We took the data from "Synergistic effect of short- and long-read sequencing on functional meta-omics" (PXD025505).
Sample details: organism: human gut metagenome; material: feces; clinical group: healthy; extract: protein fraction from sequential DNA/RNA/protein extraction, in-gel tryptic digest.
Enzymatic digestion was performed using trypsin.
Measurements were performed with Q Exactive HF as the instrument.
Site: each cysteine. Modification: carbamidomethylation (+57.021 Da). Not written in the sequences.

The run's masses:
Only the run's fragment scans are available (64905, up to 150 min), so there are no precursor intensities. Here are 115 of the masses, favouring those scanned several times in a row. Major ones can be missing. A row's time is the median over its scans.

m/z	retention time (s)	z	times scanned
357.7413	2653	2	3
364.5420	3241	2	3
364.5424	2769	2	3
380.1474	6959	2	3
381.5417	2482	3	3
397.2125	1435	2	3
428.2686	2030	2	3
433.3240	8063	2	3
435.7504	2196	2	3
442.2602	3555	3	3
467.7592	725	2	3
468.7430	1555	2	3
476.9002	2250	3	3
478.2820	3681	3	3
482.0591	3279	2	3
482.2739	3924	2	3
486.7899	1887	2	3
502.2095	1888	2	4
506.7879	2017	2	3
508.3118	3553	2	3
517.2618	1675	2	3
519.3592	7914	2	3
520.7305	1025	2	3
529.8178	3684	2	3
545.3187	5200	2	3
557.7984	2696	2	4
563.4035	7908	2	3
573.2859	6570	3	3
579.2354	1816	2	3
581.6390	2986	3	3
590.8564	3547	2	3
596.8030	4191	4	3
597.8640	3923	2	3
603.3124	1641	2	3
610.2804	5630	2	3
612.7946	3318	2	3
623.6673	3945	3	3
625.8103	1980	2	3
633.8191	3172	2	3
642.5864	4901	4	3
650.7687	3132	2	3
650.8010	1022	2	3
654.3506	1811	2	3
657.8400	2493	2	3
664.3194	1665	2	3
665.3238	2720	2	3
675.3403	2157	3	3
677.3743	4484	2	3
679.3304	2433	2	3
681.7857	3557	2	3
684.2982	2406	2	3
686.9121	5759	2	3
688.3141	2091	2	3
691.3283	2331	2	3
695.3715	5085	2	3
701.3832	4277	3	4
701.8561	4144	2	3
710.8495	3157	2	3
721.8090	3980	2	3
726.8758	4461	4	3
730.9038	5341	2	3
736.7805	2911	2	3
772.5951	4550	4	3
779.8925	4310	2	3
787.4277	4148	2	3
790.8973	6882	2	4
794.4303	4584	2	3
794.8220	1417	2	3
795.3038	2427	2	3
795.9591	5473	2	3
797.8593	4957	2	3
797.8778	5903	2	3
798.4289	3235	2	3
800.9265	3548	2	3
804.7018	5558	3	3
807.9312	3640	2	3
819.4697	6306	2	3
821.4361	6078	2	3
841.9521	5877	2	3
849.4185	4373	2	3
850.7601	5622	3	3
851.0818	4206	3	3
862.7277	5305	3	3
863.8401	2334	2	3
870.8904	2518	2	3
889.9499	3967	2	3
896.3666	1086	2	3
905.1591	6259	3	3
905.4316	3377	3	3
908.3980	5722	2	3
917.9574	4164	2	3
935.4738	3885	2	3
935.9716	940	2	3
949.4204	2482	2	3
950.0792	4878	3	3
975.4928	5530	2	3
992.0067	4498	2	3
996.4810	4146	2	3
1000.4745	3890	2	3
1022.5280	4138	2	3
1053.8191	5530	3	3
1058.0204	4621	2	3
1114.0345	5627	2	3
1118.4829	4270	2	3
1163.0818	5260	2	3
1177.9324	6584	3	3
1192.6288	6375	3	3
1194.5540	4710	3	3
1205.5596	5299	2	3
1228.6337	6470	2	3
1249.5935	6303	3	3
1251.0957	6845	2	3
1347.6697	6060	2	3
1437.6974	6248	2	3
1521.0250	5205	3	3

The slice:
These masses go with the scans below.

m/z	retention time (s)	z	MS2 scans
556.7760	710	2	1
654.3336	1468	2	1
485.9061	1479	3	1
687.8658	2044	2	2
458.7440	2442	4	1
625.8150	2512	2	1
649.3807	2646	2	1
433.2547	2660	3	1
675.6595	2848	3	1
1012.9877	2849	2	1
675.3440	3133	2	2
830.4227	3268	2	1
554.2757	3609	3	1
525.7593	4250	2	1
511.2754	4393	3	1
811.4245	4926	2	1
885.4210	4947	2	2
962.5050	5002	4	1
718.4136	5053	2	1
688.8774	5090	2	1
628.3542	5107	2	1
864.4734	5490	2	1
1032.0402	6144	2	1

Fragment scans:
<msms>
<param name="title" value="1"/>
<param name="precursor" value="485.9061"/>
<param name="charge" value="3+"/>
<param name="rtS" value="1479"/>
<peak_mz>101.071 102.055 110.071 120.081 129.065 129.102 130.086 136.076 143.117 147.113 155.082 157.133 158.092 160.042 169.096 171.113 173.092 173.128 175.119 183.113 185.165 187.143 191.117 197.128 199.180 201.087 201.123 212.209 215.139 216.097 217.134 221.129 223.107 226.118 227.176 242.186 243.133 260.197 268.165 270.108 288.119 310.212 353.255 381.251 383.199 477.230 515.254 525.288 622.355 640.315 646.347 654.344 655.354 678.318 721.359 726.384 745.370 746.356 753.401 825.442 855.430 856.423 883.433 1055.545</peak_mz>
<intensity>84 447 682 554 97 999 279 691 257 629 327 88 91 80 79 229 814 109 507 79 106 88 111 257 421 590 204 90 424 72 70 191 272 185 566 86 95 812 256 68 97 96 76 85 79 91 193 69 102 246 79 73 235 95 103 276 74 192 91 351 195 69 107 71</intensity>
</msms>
Putative peptide: AEAESLEASGHNLK
How sure: fairly high, 95%
Fragment annotation: 102.06 is Imm-E, 110.07 is Imm-H, 129.10 is y1-H2O, 130.09 is y1-NH3, 147.11 is y1, 173.09 is a2, 201.09 is b2, 216.10 is internal ASG, 242.19 is y2-H2O, 260.20 is y2, 270.11 is internal AES-H2O, 288.12 is internal AES, 655.35 is y6, 726.38 is y7, 855.43 is y8, 1055.55 is y10

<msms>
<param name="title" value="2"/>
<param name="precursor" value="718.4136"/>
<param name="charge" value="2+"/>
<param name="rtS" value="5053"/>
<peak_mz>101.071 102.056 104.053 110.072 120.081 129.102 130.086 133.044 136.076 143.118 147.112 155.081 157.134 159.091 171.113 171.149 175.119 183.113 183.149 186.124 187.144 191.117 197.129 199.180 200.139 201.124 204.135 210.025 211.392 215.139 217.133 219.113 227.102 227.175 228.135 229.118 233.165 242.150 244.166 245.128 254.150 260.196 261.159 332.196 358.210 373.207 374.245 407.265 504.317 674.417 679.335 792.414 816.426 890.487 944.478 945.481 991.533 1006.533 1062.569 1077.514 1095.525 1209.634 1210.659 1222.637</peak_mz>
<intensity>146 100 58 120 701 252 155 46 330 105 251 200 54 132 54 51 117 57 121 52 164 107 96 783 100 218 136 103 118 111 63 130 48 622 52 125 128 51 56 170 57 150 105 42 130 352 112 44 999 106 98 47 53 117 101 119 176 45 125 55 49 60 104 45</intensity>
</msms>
Putative peptide: ILFATSEAVPFIK
How sure: high, 99%
Fragment annotation: 102.06 is Imm-E, 120.08 is Imm-F, 129.10 is y1-H2O, 130.09 is y1-NH3, 143.12 is internal AV-CO, 147.11 is y1, 171.11 is internal AV, 191.12 is internal FA-CO, 197.13 is internal VP, 199.18 is a2, 217.13 is internal PF-CO, 219.11 is internal FA, 227.18 is b2, 233.17 is internal LF-CO, 245.13 is internal PF, 260.20 is y2, 261.16 is internal LF, 332.20 is internal LFA, 358.21 is internal PFI, 374.25 is b3, 407.27 is y3, 504.32 is y4, 674.42 is y6, 890.49 is y8, 991.53 is y9, 1062.57 is y10, 1209.63 is y11

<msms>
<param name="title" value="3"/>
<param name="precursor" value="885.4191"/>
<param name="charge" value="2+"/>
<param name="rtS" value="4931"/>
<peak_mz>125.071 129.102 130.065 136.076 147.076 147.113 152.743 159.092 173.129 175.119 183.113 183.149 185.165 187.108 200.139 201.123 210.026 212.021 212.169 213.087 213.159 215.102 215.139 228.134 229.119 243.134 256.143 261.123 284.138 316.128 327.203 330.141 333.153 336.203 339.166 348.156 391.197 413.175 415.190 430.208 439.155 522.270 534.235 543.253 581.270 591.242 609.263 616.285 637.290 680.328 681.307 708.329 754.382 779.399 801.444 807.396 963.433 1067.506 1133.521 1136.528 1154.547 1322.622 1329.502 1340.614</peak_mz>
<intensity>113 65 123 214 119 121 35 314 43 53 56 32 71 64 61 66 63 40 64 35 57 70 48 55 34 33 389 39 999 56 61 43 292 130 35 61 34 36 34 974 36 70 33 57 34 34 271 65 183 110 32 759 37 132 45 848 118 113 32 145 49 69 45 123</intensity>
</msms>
Putative peptide: VVHGEDAVPYSWPWQ
How sure: high, 99%
Fragment annotation: 136.08 is Imm-Y, 147.08 is y1, 159.09 is Imm-W, 256.14 is internal WP-CO, 261.12 is internal PY, 284.14 is internal WP, 316.13 is y2-NH3, 330.14 is internal PYS-H2O, 333.15 is y2, 336.20 is b3, 348.16 is internal PYS, 413.18 is y3-NH3, 430.21 is y3, 439.16 is internal HGED, 522.27 is b5, 534.24 is internal PYSW, 616.29 is y4, 637.29 is b6, 708.33 is b7, 779.40 is a8, 807.40 is b8, 963.43 is y7, 1067.51 is b10, 1133.52 is y9, 1136.53 is b11-H2O, 1154.55 is b11, 1322.62 is b12-H2O, 1340.61 is b12

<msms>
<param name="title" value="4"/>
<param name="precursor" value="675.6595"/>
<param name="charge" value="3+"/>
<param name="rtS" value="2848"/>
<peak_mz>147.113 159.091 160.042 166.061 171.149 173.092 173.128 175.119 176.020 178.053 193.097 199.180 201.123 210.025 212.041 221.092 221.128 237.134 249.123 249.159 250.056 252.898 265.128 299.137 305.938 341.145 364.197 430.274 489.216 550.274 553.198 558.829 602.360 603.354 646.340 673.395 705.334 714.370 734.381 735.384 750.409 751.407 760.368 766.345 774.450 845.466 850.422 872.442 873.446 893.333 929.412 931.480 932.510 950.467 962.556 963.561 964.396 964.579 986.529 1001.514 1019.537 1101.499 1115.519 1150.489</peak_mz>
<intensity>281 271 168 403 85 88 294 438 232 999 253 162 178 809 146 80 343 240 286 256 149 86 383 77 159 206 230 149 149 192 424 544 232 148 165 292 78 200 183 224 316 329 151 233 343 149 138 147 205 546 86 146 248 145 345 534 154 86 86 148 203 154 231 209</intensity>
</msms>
Putative peptide: HDDNAPAGDLSSATATAAIAR
How sure: fairly high, 90%
Fragment annotation: 175.12 is y1, 430.27 is y4, 553.20 is b5, 602.36 is y6, 673.40 is y7, 774.45 is y8, 893.33 is b9, 932.51 is y10, 1019.54 is y11

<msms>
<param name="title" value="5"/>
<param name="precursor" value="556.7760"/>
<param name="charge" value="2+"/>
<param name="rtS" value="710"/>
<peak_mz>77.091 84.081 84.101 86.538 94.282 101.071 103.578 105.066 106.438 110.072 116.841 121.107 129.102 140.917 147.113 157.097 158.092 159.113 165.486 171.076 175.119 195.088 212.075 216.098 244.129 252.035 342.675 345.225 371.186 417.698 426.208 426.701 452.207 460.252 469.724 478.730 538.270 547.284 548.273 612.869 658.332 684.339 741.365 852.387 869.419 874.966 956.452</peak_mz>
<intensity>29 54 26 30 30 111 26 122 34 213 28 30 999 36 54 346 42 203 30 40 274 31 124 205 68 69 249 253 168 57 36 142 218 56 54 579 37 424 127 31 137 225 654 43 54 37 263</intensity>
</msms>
Putative peptide: GVSQGHSDAVR
How sure: high, 99%
Fragment annotation: 101.07 is Imm-Q, 110.07 is Imm-H, 129.10 is a2, 157.10 is b2, 158.09 is y1-NH3, 175.12 is y1, 195.09 is internal GH, 216.10 is internal SQ, 244.13 is b3, 342.68 is y6++, 345.23 is y3, 371.19 is y7++, 426.21 is y8-H2O++, 426.70 is y8-NH3++, 460.25 is y4, 469.72 is b10++, 478.73 is y9++, 547.28 is y5, 684.34 is y6, 741.37 is y7, 852.39 is y8-NH3, 869.42 is y8, 956.45 is y9

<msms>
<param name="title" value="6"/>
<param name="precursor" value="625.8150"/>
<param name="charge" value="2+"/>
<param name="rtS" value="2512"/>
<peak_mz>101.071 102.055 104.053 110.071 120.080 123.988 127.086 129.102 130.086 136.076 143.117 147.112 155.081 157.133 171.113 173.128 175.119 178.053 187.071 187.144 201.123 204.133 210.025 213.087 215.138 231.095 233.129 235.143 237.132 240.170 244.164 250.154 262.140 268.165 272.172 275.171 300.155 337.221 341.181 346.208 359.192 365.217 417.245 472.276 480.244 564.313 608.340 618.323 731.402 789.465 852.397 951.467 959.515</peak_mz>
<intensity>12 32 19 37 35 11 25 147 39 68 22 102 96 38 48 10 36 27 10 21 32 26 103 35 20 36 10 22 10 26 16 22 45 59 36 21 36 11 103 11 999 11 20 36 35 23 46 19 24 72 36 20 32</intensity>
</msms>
Putative peptide: IGEVCQFAAAGK
How sure: high, 99%
Fragment annotation: 101.07 is Imm-Q, 102.06 is Imm-E, 120.08 is Imm-F, 129.10 is y1-H2O, 130.09 is y1-NH3, 143.12 is a2, 147.11 is y1, 171.11 is b2, 204.13 is y2, 275.17 is y3, 300.16 is b3, 346.21 is y4, 417.25 is y5, 564.31 is y6, 852.40 is y8, 951.47 is y9

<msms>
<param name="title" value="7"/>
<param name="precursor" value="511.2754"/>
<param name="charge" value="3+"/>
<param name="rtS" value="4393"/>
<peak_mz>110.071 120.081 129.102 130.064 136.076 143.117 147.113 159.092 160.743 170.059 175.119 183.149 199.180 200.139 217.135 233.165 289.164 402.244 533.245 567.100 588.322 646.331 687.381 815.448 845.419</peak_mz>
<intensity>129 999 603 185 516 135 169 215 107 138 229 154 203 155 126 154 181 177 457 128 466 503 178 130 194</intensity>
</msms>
Putative peptide: RFDNIAQVWLGGR
How sure: high, 99%
Fragment annotation: 120.08 is Imm-F, 159.09 is Imm-W, 175.12 is y1, 289.16 is y3, 402.24 is y4, 533.25 is b4, 588.32 is y5, 646.33 is b5, 687.38 is y6, 815.45 is y7, 845.42 is b7

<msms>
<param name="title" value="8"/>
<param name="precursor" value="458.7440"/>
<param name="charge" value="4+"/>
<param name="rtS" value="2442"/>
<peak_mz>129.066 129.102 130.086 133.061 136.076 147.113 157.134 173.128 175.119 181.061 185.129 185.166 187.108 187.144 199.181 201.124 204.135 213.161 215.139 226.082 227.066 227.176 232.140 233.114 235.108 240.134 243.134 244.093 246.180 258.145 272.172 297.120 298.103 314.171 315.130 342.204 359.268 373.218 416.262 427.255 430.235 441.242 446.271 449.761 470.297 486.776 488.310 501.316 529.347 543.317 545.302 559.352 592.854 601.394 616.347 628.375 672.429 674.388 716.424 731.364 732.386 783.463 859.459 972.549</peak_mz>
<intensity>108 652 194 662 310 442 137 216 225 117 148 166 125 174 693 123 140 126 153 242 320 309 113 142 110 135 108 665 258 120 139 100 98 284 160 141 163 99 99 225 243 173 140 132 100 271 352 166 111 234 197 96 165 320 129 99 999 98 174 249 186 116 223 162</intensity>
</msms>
Putative peptide: FDENAAVIIKDDKT[Formyl]PK
How sure: fairly high, 85%
Runners-up: anything else (very low, 15%)
Fragment annotation: 129.10 is y1-H2O, 130.09 is y1-NH3, 147.11 is y1, 187.11 is y3++, 235.11 is a2, 373.22 is y3, 430.24 is y7++, 486.78 is y8++, 501.32 is y4, 543.32 is y9++, 592.85 is y10++, 616.35 is y5, 628.38 is y11++, 731.36 is y6, 859.46 is y7, 972.55 is y8

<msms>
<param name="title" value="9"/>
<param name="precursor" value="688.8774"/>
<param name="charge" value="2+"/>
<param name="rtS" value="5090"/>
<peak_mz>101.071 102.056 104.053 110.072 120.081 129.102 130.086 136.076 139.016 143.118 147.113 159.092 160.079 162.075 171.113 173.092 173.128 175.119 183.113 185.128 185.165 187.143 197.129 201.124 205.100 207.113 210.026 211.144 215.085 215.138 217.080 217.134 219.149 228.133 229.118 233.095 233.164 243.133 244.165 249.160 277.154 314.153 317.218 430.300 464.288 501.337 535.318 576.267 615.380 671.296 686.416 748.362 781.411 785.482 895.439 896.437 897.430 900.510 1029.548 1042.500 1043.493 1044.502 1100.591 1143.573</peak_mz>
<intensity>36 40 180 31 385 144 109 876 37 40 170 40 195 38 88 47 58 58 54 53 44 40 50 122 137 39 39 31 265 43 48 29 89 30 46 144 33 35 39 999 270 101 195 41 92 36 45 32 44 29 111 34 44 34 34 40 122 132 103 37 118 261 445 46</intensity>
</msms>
Putative peptide: YIAEDVANALGIK
How sure: high, 99%
Fragment annotation: 102.06 is Imm-E, 129.10 is y1-H2O, 130.09 is y1-NH3, 136.08 is Imm-Y, 143.12 is internal VA-CO, 147.11 is y1, 171.11 is internal VA, 185.13 is internal IA, 249.16 is a2, 277.15 is b2, 317.22 is y3, 430.30 is y4, 501.34 is y5, 615.38 is y6, 686.42 is y7, 785.48 is y8, 900.51 is y9, 1029.55 is y10, 1043.49 is b10-NH3, 1100.59 is y11

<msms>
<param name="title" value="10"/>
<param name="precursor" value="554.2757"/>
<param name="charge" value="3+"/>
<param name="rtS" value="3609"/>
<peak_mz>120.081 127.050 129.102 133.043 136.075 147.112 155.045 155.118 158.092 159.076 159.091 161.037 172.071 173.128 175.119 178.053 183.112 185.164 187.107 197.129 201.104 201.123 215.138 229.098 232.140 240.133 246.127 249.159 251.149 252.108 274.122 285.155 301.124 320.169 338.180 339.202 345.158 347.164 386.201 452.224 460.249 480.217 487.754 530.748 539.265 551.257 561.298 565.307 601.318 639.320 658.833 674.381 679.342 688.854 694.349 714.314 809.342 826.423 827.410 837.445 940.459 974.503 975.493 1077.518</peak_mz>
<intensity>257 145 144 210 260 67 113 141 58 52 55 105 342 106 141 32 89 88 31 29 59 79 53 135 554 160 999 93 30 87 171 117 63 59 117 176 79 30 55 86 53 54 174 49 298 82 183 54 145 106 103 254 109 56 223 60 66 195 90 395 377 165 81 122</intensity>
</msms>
Putative peptide: CLAN[Deamidated]GGIHYITLDGR
How sure: high, 99%
Fragment annotation: 133.04 is a1, 136.08 is Imm-Y, 158.09 is y1-NH3, 175.12 is y1, 197.13 is internal IT-H2O, 215.14 is internal IT, 232.14 is y2, 246.13 is a2, 251.15 is internal IH, 274.12 is b2, 345.16 is b3, 347.16 is y3, 460.25 is y4, 487.75 is y8++, 561.30 is y5, 601.32 is y11++, 658.83 is y12++, 674.38 is y6, 694.35 is y13++, 837.45 is y7, 974.50 is y8

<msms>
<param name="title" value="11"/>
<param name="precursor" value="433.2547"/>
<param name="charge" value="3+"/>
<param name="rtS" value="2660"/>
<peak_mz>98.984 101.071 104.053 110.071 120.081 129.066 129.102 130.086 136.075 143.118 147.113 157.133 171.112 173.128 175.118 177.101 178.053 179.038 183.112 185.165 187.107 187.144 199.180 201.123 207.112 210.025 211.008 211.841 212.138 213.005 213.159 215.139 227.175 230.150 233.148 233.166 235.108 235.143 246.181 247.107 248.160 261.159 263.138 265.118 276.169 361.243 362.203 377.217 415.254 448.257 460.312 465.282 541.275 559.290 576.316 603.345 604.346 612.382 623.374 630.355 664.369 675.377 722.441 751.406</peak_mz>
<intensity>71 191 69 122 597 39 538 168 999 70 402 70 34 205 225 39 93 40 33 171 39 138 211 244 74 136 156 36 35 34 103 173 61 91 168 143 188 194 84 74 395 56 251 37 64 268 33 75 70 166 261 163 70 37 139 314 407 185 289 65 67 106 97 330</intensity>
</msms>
Putative peptide: KFTAQVYVLTK
How sure: high, 99%
Fragment annotation: 101.07 is Imm-Q, 120.08 is Imm-F, 129.10 is y1-H2O, 130.09 is y1-NH3, 136.08 is Imm-Y, 147.11 is y1, 230.15 is y2-H2O, 248.16 is y2, 276.17 is b2, 361.24 is y3, 362.20 is internal VYV, 377.22 is b3, 448.26 is b4, 460.31 is y4, 559.29 is b5-NH3, 576.32 is b5, 623.37 is y5, 675.38 is b6, 722.44 is y6

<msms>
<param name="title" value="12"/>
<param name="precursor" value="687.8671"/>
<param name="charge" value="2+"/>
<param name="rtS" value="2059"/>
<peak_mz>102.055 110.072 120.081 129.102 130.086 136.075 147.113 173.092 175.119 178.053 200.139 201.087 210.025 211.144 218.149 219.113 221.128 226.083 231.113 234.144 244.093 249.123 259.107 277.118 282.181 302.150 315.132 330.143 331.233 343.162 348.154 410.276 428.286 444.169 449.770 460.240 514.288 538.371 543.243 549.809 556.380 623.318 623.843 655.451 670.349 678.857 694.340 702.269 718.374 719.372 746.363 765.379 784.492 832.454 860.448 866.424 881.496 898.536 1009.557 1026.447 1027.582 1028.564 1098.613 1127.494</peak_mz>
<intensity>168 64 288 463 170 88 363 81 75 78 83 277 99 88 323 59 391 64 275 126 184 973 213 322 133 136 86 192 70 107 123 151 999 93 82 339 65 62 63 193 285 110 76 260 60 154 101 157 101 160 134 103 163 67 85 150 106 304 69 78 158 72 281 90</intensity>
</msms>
Putative peptide: EFAENEVKPLAK
How sure: high, 99%
Fragment annotation: 102.06 is a1, 120.08 is Imm-F, 129.10 is y1-H2O, 130.09 is y1-NH3, 147.11 is y1, 173.09 is internal AE-CO, 200.14 is y2-H2O, 201.09 is internal AE, 211.14 is internal PL, 218.15 is y2, 219.11 is internal FA, 226.08 is internal EN-H2O, 244.09 is internal EN, 249.12 is a2, 259.11 is b2-H2O, 277.12 is b2, 282.18 is internal PLA, 315.13 is internal AEN, 330.14 is b3-H2O, 331.23 is y3, 343.16 is internal NEV, 348.15 is b3, 410.28 is y4-H2O, 428.29 is y4, 444.17 is internal AENE, 449.77 is y8++, 514.29 is y9++, 549.81 is y10++, 556.38 is y5, 655.45 is y6, 678.86 is precursor-H2O++, 702.27 is b6-H2O, 784.49 is y7, 898.54 is y8, 1009.56 is y9-H2O, 1027.58 is y9, 1098.61 is y10
Likely interfering peptide: TFTCTAAYPESK (2+, m/z 688.31): 234.14 is y2, 460.24 is y4, 694.34 is y6, 765.38 is y7, 866.42 is y8, 1026.45 is y9, 1127.49 is y10

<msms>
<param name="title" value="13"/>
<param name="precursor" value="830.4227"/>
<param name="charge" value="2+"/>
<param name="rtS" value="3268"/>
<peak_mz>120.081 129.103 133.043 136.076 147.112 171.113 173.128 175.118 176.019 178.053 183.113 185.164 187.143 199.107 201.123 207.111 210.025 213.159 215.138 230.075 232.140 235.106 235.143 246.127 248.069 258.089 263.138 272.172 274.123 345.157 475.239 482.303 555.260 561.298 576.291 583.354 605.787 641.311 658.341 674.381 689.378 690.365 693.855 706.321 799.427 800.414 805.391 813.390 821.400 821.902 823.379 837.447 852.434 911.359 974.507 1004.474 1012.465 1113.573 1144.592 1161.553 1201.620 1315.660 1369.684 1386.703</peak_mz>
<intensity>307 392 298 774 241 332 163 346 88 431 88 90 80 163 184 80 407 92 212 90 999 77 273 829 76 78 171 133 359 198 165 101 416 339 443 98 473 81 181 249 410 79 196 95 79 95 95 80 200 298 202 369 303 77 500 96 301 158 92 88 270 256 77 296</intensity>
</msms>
Against scan 10, this peptide measures about 0.97 Da lighter. The peaks in common include scan 10's b2, b3, y1, y2, y5, y6, y7 and y8. Moved by the same mass, divided by the ion's charge: scan 10's y12++ to 658.34, y13++ to 693.86.
Putative peptide: CLANGGIHYITLDGR
How sure: fairly high, 90%
Fragment annotation: 133.04 is a1, 136.08 is Imm-Y, 171.11 is internal GI, 175.12 is y1, 187.14 is internal IT-CO, 215.14 is internal IT, 232.14 is y2, 246.13 is a2, 274.12 is b2, 345.16 is b3, 561.30 is y5, 658.34 is y12++, 674.38 is y6, 693.86 is y13++, 805.39 is b8-H2O, 821.40 is precursor-H2O++, 821.90 is precursor-NH3++, 823.38 is b8, 837.45 is y7, 974.51 is y8, 1144.59 is y10, 1201.62 is y11, 1315.66 is y12, 1369.68 is y13-NH3, 1386.70 is y13

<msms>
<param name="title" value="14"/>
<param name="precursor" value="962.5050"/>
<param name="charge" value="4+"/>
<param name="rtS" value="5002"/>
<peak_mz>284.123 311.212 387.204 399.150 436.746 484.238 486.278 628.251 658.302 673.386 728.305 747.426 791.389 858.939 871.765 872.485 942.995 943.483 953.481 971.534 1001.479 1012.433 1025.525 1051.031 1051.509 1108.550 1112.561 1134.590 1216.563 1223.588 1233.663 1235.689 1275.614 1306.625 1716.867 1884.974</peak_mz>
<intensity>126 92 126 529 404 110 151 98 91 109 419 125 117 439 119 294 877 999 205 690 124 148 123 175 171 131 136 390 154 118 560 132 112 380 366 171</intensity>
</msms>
Putative peptide: KGSITSVQAVYVPADDLTDPAPATTFSHLDATTVLSR selected as M+2
How sure: low, 60%
Runners-up: anything else (low, 40%)
Fragment annotation: 284.12 is internal PAD, 399.15 is internal PADD, 436.75 is b9++, 486.28 is b10++, 673.39 is b7, 747.43 is y7, 858.94 is y16++, 872.49 is b9, 943.00 is y18++, 971.53 is b10, 1051.03 is y20++, 1233.66 is b12, 1306.63 is y25++, 1716.87 is y16, 1884.97 is y18

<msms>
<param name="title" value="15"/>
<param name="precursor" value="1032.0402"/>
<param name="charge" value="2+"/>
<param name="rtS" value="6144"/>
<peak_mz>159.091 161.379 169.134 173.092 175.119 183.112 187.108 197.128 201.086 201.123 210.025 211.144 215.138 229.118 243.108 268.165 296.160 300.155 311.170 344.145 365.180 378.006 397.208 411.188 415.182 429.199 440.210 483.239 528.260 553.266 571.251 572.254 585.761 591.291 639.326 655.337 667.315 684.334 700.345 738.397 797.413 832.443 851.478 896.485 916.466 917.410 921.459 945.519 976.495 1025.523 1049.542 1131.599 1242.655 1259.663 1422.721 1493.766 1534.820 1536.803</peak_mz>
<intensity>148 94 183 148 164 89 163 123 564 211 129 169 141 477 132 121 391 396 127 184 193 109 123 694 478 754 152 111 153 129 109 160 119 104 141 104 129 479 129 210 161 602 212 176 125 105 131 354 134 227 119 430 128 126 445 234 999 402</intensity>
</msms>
Putative peptide: EAIDVPVNEMLIVELYSK selected as M+1
How sure: fairly high, 90%
Fragment annotation: 173.09 is a2, 201.09 is b2, 296.16 is b3-H2O, 300.16 is internal AID, 311.17 is internal PVN, 397.21 is y3, 411.19 is b4-H2O, 429.20 is b4, 440.21 is internal PVNE, 528.26 is b5, 571.25 is internal PVNEM, 572.25 is internal PVNEM M+1, 639.33 is y5, 684.33 is internal PVNEML, 738.40 is y6, 851.48 is y7, 1534.82 is y13

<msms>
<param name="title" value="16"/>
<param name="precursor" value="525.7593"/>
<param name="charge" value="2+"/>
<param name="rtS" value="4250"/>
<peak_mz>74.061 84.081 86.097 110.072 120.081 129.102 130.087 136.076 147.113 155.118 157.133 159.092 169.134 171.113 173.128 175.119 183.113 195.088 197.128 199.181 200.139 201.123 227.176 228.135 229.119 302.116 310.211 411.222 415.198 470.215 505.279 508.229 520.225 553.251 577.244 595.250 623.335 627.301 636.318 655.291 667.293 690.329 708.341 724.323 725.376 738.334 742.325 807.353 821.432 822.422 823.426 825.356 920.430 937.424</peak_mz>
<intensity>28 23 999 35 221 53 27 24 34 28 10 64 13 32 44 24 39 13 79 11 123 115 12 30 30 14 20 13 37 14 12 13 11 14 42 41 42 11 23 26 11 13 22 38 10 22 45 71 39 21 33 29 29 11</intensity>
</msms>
Putative peptide: IDWMMNIK
How sure: high, 98%
Fragment annotation: 84.08 is Imm-K-NH3, 86.10 is Imm-L/I, 129.10 is y1-H2O, 130.09 is y1-NH3, 147.11 is y1, 159.09 is Imm-W, 200.14 is internal NI-CO, 201.12 is a2, 228.14 is internal NI, 229.12 is b2, 415.20 is b3, 505.28 is y4, 636.32 is y5, 937.42 is y7

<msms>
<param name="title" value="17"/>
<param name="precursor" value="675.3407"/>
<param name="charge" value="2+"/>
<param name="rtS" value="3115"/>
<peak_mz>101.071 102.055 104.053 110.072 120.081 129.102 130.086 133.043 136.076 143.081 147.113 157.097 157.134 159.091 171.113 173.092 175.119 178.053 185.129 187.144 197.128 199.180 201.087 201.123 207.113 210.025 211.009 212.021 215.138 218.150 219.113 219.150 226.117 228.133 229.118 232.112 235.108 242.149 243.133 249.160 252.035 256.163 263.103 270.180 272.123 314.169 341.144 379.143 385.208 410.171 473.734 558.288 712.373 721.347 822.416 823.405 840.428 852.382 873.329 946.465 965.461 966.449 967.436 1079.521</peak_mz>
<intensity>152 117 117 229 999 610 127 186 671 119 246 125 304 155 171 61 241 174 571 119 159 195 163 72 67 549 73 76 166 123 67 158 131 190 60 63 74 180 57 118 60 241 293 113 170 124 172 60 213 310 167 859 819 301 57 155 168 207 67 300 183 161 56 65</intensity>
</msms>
Putative peptide: IAAEIMYPGADAK
How sure: high, 99%
Fragment annotation: 102.06 is Imm-E, 104.05 is Imm-M, 129.10 is y1-H2O, 130.09 is y1-NH3, 136.08 is Imm-Y, 147.11 is y1, 157.13 is a2, 185.13 is b2, 201.12 is y2-NH3, 218.15 is y2, 226.12 is internal PGA, 256.16 is b3, 272.12 is internal AAE, 314.17 is internal AEI, 341.14 is internal PGAD, 385.21 is b4, 558.29 is y6, 721.35 is y7, 852.38 is y8, 946.47 is b9, 965.46 is y9

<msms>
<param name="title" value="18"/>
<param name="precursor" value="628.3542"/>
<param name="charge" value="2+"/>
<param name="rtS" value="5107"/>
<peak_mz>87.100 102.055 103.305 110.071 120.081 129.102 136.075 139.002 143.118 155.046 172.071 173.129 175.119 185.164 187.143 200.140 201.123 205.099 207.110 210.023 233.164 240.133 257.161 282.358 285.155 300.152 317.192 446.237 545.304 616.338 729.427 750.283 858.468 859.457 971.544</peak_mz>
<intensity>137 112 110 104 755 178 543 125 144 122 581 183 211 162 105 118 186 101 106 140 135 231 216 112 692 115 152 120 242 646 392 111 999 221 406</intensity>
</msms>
Putative peptide: GNLLELAVEAAR
How sure: high, 99%
Fragment annotation: 102.06 is Imm-E, 155.05 is b2-NH3, 172.07 is b2, 175.12 is y1, 257.16 is a3, 285.16 is b3, 317.19 is y3, 446.24 is y4, 545.30 is y5, 616.34 is y6, 729.43 is y7, 858.47 is y8, 971.54 is y9

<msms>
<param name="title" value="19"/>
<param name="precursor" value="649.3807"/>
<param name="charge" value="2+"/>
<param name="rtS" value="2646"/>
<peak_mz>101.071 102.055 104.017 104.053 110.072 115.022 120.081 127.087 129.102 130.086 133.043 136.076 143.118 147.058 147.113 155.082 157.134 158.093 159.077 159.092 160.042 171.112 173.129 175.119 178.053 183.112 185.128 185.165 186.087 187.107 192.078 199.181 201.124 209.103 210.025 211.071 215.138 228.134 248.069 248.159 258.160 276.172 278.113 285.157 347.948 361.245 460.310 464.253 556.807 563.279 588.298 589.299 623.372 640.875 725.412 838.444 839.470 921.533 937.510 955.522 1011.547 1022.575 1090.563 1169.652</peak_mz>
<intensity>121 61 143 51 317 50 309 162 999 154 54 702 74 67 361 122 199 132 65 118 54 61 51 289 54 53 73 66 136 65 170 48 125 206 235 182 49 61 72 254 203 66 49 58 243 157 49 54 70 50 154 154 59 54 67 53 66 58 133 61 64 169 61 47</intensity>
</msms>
The same neutral mass as scan 11, at another charge and at about the same time. The peaks in common include scan 11's b2, y1, y2, y3, y4 and y5.
Putative peptide: KFTAQVYVLTK
How sure: high, 99%
Fragment annotation: 101.07 is Imm-Q, 120.08 is Imm-F, 129.10 is y1-H2O, 130.09 is y1-NH3, 136.08 is Imm-Y, 147.11 is y1, 248.16 is y2, 258.16 is b2-H2O, 276.17 is b2, 361.25 is y3, 460.31 is y4, 623.37 is y5, 640.88 is precursor-NH3++, 838.44 is b7, 921.53 is y8, 937.51 is b8, 1022.58 is y9, 1169.65 is y10

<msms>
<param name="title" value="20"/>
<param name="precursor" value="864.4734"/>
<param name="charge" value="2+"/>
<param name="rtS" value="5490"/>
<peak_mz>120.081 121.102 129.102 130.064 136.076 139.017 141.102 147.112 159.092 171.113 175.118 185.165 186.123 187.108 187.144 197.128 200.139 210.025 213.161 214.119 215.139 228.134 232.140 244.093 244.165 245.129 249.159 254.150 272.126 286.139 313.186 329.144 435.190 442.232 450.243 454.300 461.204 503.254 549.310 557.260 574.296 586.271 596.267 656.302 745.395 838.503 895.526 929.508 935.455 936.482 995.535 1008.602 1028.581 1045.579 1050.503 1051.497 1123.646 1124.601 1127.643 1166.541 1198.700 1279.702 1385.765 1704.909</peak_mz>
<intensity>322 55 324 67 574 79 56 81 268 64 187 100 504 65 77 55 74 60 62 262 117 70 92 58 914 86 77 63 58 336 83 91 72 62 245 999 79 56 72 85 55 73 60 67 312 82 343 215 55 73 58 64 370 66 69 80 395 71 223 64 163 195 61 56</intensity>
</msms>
Putative peptide: GDLYGVDLGGDVIPLPK
How sure: fairly high, 90%
Fragment annotation: 129.10 is y1-H2O, 136.08 is Imm-Y, 147.11 is y1, 228.13 is internal LGG, 244.17 is y2, 272.13 is internal GVD, 286.14 is b3, 329.14 is internal GGDV, 454.30 is y4, 838.50 is y8, 895.53 is y9, 1008.60 is y10, 1123.65 is y11, 1279.70 is y13

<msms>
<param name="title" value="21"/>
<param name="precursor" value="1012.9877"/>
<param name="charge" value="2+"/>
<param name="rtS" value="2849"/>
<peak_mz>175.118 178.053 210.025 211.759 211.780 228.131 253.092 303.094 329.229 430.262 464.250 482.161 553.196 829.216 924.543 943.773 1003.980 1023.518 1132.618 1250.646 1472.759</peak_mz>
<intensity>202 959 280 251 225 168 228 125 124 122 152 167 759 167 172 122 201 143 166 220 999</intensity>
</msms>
Putative peptide: HDDNAPAGDLSSATATAAIAR
How sure: fairly high, 90%
Fragment annotation: 175.12 is y1, 253.09 is b2, 482.16 is b4, 553.20 is b5, 1003.98 is precursor-H2O++, 1132.62 is y12, 1472.76 is y16

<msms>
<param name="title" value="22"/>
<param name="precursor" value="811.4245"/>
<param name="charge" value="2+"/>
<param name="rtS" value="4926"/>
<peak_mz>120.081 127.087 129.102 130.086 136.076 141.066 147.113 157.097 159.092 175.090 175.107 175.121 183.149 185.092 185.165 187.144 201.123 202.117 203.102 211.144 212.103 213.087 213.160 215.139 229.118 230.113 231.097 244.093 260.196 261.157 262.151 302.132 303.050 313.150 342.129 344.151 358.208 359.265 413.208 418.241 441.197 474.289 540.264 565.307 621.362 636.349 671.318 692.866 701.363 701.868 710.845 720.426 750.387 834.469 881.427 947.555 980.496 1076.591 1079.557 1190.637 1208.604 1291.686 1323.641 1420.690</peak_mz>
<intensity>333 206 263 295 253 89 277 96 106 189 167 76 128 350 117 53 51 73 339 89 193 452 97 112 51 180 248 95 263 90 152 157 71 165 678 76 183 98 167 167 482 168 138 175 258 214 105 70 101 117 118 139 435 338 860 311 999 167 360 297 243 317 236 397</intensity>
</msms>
Putative peptide: TTQTNELNVFDVLK
How sure: high, 99%
Fragment annotation: 120.08 is Imm-F, 129.10 is y1-H2O, 130.09 is y1-NH3, 147.11 is y1, 175.11 is a2, 185.09 is b2-H2O, 203.10 is b2, 260.20 is y2, 313.15 is b3-H2O, 359.27 is y3, 474.29 is y4, 621.36 is y5, 701.36 is y12-H2O++, 701.87 is y12-NH3++, 720.43 is y6, 834.47 is y7, 947.56 is y8, 1076.59 is y9, 1190.64 is y10, 1291.69 is y11

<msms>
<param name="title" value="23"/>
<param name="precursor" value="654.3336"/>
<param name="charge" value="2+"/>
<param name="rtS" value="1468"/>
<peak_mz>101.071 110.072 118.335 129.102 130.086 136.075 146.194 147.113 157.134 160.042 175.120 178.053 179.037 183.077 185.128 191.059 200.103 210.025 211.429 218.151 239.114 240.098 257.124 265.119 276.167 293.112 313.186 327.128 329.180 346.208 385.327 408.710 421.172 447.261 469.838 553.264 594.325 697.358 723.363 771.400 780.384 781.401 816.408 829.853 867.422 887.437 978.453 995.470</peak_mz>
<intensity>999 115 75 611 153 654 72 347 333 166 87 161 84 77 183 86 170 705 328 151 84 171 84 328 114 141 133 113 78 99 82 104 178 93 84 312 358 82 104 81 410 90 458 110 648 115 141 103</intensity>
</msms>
Putative peptide: LAQQSGEFTQAK
How sure: high, 99%
Fragment annotation: 101.07 is Imm-Q, 129.10 is y1-H2O, 130.09 is y1-NH3, 147.11 is y1, 157.13 is a2, 185.13 is b2, 218.15 is y2, 313.19 is b3, 329.18 is y3-NH3, 346.21 is y3, 421.17 is internal SGEF, 447.26 is y4, 553.26 is y10-H2O++, 594.33 is y5, 723.36 is y6, 780.38 is y7, 867.42 is y8, 978.45 is y9-NH3, 995.47 is y9

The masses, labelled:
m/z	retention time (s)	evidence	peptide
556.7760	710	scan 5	GVSQGHSDAVR
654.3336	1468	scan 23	LAQQSGEFTQAK
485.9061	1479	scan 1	AEAESLEASGHNLK
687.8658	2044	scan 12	EFAENEVKPLAK
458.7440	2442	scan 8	FDENAAVIIKDDKT[Formyl]PK
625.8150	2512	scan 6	IGEVCQFAAAGK
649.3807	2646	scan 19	KFTAQVYVLTK
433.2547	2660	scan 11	KFTAQVYVLTK
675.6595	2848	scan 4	HDDNAPAGDLSSATATAAIAR
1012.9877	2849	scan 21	HDDNAPAGDLSSATATAAIAR
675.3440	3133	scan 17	IAAEIMYPGADAK
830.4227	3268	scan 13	CLANGGIHYITLDGR
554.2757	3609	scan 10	CLAN[Deamidated]GGIHYITLDGR
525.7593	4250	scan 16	IDWMMNIK
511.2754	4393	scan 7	RFDNIAQVWLGGR
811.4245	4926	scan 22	TTQTNELNVFDVLK
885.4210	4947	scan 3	VVHGEDAVPYSWPWQ
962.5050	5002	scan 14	KGSITSVQAVYVPADDLTDPAPATTFSHLDATTVLSR selected as M+2 (uncertain)
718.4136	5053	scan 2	ILFATSEAVPFIK
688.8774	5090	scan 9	YIAEDVANALGIK
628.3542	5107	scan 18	GNLLELAVEAAR
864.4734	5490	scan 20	GDLYGVDLGGDVIPLPK
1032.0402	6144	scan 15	EAIDVPVNEMLIVELYSK selected as M+1